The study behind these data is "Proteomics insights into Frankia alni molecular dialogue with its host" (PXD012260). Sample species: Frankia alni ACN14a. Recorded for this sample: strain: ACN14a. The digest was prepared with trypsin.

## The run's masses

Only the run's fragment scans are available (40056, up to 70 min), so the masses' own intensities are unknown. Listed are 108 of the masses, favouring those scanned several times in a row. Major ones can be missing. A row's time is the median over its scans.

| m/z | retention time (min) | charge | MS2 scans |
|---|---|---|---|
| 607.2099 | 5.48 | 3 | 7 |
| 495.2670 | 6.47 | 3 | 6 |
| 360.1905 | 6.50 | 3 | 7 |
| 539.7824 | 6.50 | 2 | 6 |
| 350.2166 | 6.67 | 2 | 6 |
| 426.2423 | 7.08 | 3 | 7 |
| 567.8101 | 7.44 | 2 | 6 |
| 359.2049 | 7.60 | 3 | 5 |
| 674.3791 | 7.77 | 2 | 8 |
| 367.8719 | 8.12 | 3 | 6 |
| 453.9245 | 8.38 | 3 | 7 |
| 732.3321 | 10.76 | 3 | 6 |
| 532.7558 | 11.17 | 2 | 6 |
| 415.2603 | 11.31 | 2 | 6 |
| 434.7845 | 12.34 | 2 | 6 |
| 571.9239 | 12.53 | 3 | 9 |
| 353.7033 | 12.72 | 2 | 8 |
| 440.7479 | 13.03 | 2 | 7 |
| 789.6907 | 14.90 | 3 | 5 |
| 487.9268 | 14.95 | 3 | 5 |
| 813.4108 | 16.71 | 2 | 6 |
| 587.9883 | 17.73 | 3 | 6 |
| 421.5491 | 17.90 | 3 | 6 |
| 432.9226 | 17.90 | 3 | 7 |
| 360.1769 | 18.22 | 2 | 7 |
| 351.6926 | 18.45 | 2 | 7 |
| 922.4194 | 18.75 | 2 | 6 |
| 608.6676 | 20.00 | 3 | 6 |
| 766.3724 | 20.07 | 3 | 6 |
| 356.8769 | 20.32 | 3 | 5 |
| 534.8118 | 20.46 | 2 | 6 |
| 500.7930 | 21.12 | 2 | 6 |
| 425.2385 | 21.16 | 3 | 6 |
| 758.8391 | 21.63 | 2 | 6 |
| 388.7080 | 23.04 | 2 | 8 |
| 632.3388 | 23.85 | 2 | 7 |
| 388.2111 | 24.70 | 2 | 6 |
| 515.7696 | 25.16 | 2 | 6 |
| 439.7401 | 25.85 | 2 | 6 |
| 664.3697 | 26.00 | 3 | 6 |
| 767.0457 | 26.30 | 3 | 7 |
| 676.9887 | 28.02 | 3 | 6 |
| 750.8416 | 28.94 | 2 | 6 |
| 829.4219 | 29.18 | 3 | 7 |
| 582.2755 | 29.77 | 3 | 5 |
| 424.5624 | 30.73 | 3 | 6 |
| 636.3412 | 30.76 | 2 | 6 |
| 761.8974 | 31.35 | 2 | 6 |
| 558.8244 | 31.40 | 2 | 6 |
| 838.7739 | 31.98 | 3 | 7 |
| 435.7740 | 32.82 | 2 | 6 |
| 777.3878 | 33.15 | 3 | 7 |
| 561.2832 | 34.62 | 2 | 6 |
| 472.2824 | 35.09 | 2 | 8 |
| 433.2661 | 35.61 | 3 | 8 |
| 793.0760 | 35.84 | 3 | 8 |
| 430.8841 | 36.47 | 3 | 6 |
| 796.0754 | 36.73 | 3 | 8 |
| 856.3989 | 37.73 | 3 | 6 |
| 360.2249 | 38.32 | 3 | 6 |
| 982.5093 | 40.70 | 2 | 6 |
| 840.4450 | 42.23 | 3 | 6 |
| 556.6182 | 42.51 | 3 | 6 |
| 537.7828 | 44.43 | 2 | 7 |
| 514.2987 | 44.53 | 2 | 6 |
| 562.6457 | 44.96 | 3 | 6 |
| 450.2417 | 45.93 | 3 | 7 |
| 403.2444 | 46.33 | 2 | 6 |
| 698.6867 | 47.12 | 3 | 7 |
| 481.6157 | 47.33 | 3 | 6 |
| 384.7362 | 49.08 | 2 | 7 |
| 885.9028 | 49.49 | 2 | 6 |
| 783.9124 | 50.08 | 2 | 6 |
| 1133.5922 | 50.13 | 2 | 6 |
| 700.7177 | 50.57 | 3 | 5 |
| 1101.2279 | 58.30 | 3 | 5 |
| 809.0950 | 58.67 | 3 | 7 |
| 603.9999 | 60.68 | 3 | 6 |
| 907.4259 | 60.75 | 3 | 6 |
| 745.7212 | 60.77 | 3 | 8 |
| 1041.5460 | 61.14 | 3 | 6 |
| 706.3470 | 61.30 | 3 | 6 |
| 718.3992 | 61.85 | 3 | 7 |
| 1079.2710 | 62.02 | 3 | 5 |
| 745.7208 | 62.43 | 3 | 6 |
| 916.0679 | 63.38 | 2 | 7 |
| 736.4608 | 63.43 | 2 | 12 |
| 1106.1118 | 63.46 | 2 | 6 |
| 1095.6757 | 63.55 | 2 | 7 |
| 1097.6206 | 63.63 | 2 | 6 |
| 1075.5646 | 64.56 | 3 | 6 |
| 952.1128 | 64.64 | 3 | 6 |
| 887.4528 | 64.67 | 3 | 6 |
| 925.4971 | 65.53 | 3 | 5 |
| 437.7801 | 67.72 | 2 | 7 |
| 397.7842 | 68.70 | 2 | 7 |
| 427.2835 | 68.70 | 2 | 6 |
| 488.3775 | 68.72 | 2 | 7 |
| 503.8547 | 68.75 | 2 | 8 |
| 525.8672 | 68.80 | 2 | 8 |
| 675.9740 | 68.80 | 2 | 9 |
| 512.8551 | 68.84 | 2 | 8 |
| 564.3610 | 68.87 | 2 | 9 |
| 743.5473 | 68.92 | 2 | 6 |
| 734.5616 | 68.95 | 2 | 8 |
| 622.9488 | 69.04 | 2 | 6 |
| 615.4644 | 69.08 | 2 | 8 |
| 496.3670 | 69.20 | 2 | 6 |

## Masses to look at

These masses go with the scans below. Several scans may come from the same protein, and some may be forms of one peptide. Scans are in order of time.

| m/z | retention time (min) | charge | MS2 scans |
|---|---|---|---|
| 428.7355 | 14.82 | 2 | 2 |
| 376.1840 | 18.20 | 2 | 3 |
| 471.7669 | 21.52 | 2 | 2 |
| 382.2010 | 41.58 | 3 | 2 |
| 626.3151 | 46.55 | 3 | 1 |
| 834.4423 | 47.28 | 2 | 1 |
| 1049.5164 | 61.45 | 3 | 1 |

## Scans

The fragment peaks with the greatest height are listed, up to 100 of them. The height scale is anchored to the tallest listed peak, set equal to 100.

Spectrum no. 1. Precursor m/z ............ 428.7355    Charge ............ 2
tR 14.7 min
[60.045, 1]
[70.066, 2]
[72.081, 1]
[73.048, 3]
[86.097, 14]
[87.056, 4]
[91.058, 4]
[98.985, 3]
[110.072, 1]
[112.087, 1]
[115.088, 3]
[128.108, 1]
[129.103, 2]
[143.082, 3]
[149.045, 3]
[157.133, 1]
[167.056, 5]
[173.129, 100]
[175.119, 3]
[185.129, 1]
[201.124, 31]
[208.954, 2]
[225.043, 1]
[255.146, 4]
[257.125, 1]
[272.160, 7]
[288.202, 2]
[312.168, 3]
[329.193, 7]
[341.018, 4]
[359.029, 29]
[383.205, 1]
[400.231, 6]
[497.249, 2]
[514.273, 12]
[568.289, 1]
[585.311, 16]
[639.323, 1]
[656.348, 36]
Proposed peptides:
#1 SLAANAGPR (prob. 99%)
Source protein: DUF3105 domain-containing protein (FRAAL1258, Q0RRA1)
Fragment ions:
ion	m/z
a1	60.045
imm P	70.066
imm L/I	86.097
imm N	87.056
imm R-NH3	112.087
int. AA-CO	115.088
int. AA	143.082
int. LA-CO	157.133
a2	173.129
y1	175.119
int. LA	185.129
b2	201.124
y2-NH3	255.146
int. AAN	257.125
b3	272.160
y3-NH3	312.168
y3	329.193
y4-NH3	383.205
y4	400.231
y5-NH3	497.249
y5	514.273
y6-NH3	568.289
y7-NH3	639.323
y7	656.348

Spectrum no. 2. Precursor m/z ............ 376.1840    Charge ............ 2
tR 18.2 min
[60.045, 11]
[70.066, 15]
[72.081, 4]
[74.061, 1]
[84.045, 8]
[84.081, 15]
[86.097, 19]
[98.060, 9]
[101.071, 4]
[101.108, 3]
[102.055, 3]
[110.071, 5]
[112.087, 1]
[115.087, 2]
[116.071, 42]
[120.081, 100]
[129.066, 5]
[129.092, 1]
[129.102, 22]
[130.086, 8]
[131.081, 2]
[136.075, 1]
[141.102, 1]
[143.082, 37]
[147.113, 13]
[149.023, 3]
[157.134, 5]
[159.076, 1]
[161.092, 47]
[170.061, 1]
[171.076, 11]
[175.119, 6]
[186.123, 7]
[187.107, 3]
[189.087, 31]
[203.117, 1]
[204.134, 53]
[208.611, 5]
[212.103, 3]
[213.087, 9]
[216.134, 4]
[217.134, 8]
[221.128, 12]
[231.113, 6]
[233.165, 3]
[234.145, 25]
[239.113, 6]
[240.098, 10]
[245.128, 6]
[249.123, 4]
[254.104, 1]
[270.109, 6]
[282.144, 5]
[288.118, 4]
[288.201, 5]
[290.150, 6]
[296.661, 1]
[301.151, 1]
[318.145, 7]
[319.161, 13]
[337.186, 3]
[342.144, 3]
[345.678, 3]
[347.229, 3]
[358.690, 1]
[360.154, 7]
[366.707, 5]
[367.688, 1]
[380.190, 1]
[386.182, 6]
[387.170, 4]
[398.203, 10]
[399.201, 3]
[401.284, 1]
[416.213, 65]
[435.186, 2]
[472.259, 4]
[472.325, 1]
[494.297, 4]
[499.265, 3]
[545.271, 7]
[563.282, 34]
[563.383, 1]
Proposed peptides:
#1 STFPDGK (prob. 99%)
Source protein: DUF3105 domain-containing protein (FRAAL1258, Q0RRA1)
Fragment ions:
ion	m/z
a1	60.045
imm P	70.066
imm T	74.061
imm K-NH3	84.081
imm K	101.108
imm F	120.081
y1-H2O	129.102
y1-NH3	130.086
y1	147.113
a2	161.092
b2-H2O	171.076
y2-H2O	186.123
y2-NH3	187.107
b2	189.087
y2	204.134
y4^2	208.611
int. PD	213.087
int. FP-CO	217.134
int. TF-CO	221.128
int. TF-H2O	231.113
int. FP	245.128
int. TF	249.123
int. PDG	270.109
y5^2	282.144
y3-H2O	301.151
b3-H2O	318.145
y3	319.161
int. FPD	360.154
y4-H2O	398.203
y4	416.213
y5-H2O	545.271
y5	563.282

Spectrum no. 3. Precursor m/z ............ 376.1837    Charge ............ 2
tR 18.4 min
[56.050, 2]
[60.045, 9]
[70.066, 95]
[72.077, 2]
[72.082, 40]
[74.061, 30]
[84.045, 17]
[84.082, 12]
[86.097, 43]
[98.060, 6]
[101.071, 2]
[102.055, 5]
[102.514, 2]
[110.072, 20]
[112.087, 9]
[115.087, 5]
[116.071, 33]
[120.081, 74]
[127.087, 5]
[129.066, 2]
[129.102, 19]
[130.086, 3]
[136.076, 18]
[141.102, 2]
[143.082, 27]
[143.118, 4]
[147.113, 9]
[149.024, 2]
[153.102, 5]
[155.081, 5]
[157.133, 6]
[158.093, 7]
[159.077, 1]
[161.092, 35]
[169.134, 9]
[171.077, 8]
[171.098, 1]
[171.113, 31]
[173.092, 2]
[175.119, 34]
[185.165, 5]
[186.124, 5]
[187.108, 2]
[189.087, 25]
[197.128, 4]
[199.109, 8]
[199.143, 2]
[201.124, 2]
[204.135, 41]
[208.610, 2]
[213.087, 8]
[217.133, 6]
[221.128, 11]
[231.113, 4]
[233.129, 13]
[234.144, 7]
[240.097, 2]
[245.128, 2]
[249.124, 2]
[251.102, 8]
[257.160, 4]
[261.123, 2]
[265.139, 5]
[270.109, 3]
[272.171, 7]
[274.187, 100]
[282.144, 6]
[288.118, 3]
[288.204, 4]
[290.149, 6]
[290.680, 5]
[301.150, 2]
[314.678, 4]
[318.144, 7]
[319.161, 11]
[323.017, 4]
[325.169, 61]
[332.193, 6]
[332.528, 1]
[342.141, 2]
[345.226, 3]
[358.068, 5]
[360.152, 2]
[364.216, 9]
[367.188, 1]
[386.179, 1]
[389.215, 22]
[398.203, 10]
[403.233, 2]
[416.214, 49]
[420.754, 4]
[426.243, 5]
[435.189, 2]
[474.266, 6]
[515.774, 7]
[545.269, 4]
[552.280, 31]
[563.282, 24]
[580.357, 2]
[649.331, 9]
The same precursor as scan 2 and at about the same time. The peaks in common include that scan's b2, y1, y2, y3, y4, y4^2, y5 and y5^2.
Proposed peptides:
#1 STFPDGK (prob. 99%)
Source protein: DUF3105 domain-containing protein (FRAAL1258, Q0RRA1)
Fragment ions:
ion	m/z
a1	60.045
imm P	70.066
imm T	74.061
imm K-NH3	84.082
imm F	120.081
y1-H2O	129.102
y1-NH3	130.086
y1	147.113
a2	161.092
b2-H2O	171.077
y2-H2O	186.124
y2-NH3	187.108
b2	189.087
y2	204.135
y4^2	208.610
int. PDG	270.109
y5^2	282.144
y3-H2O	301.150
b3-H2O	318.144
y3	319.161
int. FPD	360.152
y4-H2O	398.203
y4	416.214
y5-H2O	545.269
y5	563.282

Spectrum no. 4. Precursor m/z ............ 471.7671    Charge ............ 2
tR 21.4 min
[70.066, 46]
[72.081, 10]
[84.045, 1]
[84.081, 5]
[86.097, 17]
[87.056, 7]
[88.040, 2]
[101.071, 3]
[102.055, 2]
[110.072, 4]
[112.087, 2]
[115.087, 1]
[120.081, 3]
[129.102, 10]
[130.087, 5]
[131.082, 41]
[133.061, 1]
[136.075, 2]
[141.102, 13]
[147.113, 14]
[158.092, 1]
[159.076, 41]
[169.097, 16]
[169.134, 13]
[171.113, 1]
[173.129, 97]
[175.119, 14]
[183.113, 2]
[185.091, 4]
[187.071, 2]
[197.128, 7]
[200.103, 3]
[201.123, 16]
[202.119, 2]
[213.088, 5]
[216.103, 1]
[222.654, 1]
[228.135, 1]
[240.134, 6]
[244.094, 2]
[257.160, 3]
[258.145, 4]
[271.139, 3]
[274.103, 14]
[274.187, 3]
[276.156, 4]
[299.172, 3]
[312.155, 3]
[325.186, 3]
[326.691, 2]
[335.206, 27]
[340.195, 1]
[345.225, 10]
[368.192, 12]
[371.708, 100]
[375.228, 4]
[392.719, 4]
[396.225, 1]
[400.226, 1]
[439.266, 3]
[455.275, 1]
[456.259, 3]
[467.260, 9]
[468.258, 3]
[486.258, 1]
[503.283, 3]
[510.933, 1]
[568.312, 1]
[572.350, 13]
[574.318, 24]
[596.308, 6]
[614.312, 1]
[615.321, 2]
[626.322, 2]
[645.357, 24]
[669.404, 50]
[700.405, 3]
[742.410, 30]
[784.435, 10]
Proposed peptides:
#1 SLPAAQVEK (prob. 99%)
Source protein: DUF3105 domain-containing protein (FRAAL1258, Q0RRA1)
Fragment ions:
ion	m/z
imm P	70.066
imm V	72.081
imm E-H2O	84.045
imm K-NH3	84.081
imm L/I	86.097
imm Q	101.071
imm E	102.055
y1-H2O	129.102
y1-NH3	130.087
int. PA-CO	141.102
y1	147.113
int. PA	169.097
a2	173.129
b2-H2O	183.113
int. AQ	200.103
b2	201.123
int. QV	228.135
int. PAA	240.134
y2-H2O	258.145
int. AAQ	271.139
y2	276.156
int. AQV	299.172
int. PAAQ	368.192
y7^2	371.708
y3	375.228
int. PAAQV	467.260
y4-NH3	486.258
y4	503.283
b6	568.312
y5	574.318
int. PAAQVE	596.308
y6	645.357
y7	742.410
Apparently also in the isolation window: SADPVQAVR [z=2] - b2 159.076, y1 175.119, b3 274.103, y2 274.187, y3 345.225, y5 572.350, y6 669.404, y7 784.435

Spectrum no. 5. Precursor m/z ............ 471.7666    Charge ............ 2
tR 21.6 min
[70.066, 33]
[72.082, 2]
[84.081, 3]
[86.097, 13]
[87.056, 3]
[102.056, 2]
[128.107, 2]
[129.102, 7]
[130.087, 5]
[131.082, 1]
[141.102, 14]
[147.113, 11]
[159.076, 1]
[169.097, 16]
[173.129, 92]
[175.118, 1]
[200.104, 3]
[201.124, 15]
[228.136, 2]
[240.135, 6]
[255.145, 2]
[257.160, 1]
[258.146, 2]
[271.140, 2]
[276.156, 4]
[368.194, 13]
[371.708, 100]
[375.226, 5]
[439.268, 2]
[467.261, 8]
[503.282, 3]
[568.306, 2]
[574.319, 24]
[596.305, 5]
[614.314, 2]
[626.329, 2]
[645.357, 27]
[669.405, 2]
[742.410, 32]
The same precursor as scan 4 and at about the same time. Shared peaks include scan 4's y1, y2, y3, y4, y5, y6, y7 and y7^2.
Proposed peptides:
#1 SLPAAQVEK (prob. 99%)
Source protein: DUF3105 domain-containing protein (FRAAL1258, Q0RRA1)
Fragment ions:
ion	m/z
imm P	70.066
imm V	72.082
imm K-NH3	84.081
imm L/I	86.097
imm E	102.056
y1-H2O	129.102
y1-NH3	130.087
int. PA-CO	141.102
y1	147.113
int. PA	169.097
a2	173.129
int. AQ	200.104
b2	201.124
int. QV	228.136
int. PAA	240.135
y2-H2O	258.146
int. AAQ	271.140
y2	276.156
int. PAAQ	368.194
y7^2	371.708
y3	375.226
int. PAAQV	467.261
y4	503.282
b6	568.306
y5	574.319
int. PAAQVE	596.305
y6	645.357
y7	742.410

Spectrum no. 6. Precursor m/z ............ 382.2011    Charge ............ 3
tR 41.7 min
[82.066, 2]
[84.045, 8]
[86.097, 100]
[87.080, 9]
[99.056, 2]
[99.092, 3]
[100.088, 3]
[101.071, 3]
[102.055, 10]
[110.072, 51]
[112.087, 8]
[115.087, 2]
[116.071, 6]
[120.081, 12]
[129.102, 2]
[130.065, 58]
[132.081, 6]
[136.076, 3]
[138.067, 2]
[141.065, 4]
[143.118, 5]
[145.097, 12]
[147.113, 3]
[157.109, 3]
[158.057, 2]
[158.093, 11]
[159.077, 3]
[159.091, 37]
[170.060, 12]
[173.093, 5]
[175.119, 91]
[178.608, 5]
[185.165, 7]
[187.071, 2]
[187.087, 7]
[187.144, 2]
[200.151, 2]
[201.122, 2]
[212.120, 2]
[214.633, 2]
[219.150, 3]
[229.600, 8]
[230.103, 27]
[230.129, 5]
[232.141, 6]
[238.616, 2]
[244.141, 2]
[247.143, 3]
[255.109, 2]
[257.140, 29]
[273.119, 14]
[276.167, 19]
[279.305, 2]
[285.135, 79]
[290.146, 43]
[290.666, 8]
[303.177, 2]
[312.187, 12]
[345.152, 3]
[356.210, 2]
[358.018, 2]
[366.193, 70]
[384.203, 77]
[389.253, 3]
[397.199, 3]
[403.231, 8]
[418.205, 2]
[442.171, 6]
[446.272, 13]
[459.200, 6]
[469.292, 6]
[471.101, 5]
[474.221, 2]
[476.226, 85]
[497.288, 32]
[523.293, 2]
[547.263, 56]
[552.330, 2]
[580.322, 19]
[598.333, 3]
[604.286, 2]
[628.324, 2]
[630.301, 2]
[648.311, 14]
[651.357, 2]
Proposed peptides:
#1 HFVLTAWDR (prob. 99%)
Source protein: DUF3105 domain-containing protein (FRAAL1258, Q0RRA1)
Fragment ions:
ion	m/z
imm L/I	86.097
imm H	110.072
imm R-NH3	112.087
imm F	120.081
int. TA-CO	145.097
y1-H2O	157.109
y1-NH3	158.093
imm W	159.091
int. TA	173.093
y1	175.119
int. FV-CO	219.150
y3-NH3^2	230.103
y3^2	238.616
int. FV	247.143
a2	257.140
y2-NH3	273.119
b2	285.135
y2	290.146
b5-H2O^2	290.666
a3	356.210
b3-H2O	366.193
b3	384.203
y3-NH3	459.200
a4	469.292
y3	476.226
b4	497.288
y4	547.263
b5-H2O	580.322
b5	598.333
y5-H2O	630.301
y5	648.311
b6-H2O	651.357

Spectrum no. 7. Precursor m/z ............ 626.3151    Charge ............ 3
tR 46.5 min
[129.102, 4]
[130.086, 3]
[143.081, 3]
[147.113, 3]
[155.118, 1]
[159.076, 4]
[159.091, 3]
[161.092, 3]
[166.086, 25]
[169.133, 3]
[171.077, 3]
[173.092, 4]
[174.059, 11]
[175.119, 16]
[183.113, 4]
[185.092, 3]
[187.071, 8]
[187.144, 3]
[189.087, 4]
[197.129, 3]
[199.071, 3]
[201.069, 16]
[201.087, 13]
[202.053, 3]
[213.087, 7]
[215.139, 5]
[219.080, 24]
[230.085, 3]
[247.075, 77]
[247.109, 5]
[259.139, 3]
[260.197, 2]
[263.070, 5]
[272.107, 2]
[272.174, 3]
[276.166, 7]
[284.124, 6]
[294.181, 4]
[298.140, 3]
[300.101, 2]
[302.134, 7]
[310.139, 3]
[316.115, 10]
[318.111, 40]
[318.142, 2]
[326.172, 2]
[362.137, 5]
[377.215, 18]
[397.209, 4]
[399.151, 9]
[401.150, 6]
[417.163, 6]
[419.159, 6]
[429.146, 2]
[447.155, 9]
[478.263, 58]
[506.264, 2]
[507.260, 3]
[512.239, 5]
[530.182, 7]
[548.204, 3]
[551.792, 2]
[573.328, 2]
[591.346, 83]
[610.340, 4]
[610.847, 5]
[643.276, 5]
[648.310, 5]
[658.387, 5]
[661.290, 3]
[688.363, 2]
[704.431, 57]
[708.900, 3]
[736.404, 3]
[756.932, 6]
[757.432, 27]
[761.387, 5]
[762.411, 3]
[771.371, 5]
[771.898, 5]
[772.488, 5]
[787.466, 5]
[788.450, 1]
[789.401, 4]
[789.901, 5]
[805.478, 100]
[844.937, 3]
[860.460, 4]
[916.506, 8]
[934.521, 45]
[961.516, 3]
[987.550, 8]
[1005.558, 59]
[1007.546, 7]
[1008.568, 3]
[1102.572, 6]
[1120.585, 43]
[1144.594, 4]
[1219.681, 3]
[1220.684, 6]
Proposed peptides:
#1 STFPDGKHFVLTAWDR (prob. 90%)
Source protein: DUF3105 domain-containing protein (FRAAL1258, Q0RRA1)
Fragment ions:
ion	m/z
imm W	159.091
a2	161.092
b2-H2O	171.077
y1	175.119
b2	189.087
b3-H2O	318.142
y5	648.310
y6	761.387
y14^2	844.937
y7	860.460
y8	1007.546
y9	1144.594

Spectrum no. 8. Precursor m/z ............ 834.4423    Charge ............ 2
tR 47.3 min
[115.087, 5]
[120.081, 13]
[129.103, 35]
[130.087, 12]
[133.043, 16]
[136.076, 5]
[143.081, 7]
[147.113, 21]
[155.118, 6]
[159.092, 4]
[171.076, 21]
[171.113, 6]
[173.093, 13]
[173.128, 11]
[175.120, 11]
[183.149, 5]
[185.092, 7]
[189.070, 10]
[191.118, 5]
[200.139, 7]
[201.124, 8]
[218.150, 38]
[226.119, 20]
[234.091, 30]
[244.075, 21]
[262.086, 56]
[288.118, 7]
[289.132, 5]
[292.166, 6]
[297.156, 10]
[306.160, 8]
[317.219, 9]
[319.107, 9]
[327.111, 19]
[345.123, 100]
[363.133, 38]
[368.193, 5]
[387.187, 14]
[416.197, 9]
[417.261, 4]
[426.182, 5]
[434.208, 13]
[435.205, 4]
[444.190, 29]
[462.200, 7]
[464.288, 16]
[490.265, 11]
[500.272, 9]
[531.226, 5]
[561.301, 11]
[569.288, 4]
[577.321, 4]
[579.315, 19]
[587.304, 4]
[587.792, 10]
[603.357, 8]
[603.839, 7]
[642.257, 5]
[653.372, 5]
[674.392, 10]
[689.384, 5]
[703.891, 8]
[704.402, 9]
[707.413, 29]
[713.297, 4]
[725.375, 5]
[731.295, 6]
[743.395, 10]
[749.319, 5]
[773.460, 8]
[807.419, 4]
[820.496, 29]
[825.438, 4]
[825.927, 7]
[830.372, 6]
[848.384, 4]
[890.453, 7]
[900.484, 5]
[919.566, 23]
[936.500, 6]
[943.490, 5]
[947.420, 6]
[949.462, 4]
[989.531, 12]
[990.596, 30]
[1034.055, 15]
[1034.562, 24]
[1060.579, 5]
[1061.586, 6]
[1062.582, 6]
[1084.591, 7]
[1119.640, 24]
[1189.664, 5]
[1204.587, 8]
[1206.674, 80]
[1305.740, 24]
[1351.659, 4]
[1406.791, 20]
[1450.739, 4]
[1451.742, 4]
Proposed peptides:
#1 C[+57.0215]TTVSEAVIKDFVAK (prob. 90%)
Source protein: DUF3105 domain-containing protein (FRAAL1258, Q0RRA1)
Fragment ions:
ion	m/z
imm F	120.081
y1-H2O	129.103
y1-NH3	130.087
a1	133.043
y1	147.113
int. AV	171.113
y2-H2O	200.139
y2-NH3	201.124
y2	218.150
a2	234.091
b2-H2O	244.075
b2	262.086
int. SEA	288.118
y3	317.219
b3-H2O	345.123
b3	363.133
int. VSEA	387.187
a4	434.208
b4-H2O	444.190
b4	462.200
y4	464.288
int. KDFV	490.265
b5-H2O	531.226
y5-H2O	561.301
y5	579.315
y11^2	603.839
y12^2	653.372
y13^2	703.891
y6	707.413
b7-H2O	731.295
b7	749.319
y7	820.496
precursor-H2O^2	825.438
precursor-NH3^2	825.927
b8-H2O	830.372
b8	848.384
y8	919.566
y9	990.596
y10	1119.640
y11-NH3	1189.664
b11	1204.587
y11	1206.674
y12	1305.740
b12	1351.659
y13	1406.791
b13	1450.739
b13 isotope	1451.742

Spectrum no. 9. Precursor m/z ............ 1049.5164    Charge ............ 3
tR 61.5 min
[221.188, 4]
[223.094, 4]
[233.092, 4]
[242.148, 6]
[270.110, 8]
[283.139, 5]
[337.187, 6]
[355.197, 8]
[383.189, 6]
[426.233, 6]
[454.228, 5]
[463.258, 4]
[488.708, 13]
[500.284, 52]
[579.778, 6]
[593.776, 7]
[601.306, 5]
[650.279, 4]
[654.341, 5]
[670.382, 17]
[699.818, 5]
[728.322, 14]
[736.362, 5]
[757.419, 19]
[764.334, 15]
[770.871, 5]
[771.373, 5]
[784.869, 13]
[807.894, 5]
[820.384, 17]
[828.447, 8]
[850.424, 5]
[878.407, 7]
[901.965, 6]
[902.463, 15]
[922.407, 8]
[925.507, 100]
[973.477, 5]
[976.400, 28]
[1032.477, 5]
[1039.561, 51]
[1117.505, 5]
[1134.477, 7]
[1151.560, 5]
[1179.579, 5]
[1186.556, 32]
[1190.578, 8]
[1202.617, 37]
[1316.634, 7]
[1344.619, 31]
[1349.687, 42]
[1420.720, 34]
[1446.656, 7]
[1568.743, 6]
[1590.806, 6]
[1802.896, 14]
Proposed peptides:
#1 ASPPSSGSHNPDPLPDGIAFYNPASGIPVER (prob. 90%)
Source protein: DUF3105 domain-containing protein (FRAAL1258, Q0RRA1)
Fragment ions:
ion	m/z
int. GIA	242.148
int. PDG	270.110
int. NPA	283.139
int. SGIP	355.197
int. LPDG	383.189
int. PASGI	426.233
int. PDGIA	454.228
y9^2	463.258
y4	500.284
y6	670.382
y7	757.419
y8	828.447
y17^2	901.965
b10	922.407
y9	925.507
y10	1039.561
b12	1134.477
b24-H2O^2	1186.556
y11	1202.617
b14	1344.619
y12	1349.687
y13	1420.720
y15	1590.806
y17	1802.896

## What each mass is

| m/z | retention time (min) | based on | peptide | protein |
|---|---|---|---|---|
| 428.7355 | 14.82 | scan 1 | SLAANAGPR | DUF3105 domain-containing protein (Q0RRA1) |
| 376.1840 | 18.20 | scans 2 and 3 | STFPDGK | DUF3105 domain-containing protein (Q0RRA1) |
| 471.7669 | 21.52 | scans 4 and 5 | SLPAAQVEK | DUF3105 domain-containing protein (Q0RRA1) |
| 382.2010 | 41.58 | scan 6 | HFVLTAWDR | DUF3105 domain-containing protein (Q0RRA1) |
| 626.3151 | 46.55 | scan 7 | STFPDGKHFVLTAWDR | DUF3105 domain-containing protein (Q0RRA1) |
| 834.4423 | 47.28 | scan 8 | C[+57.0215]TTVSEAVIKDFVAK | DUF3105 domain-containing protein (Q0RRA1) |
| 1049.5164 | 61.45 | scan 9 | ASPPSSGSHNPDPLPDGIAFYNPASGIPVER | DUF3105 domain-containing protein (Q0RRA1) |

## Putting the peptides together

- Scans 1, 2, 3, 4, 5, 6, 7, 8 and 9: 7 peptides of DUF3105 domain-containing protein (FRAAL1258, Q0RRA1). These scans cover residues 99-129, 146-154, 157-165, 174-189 and 193-207 of its 270 residues.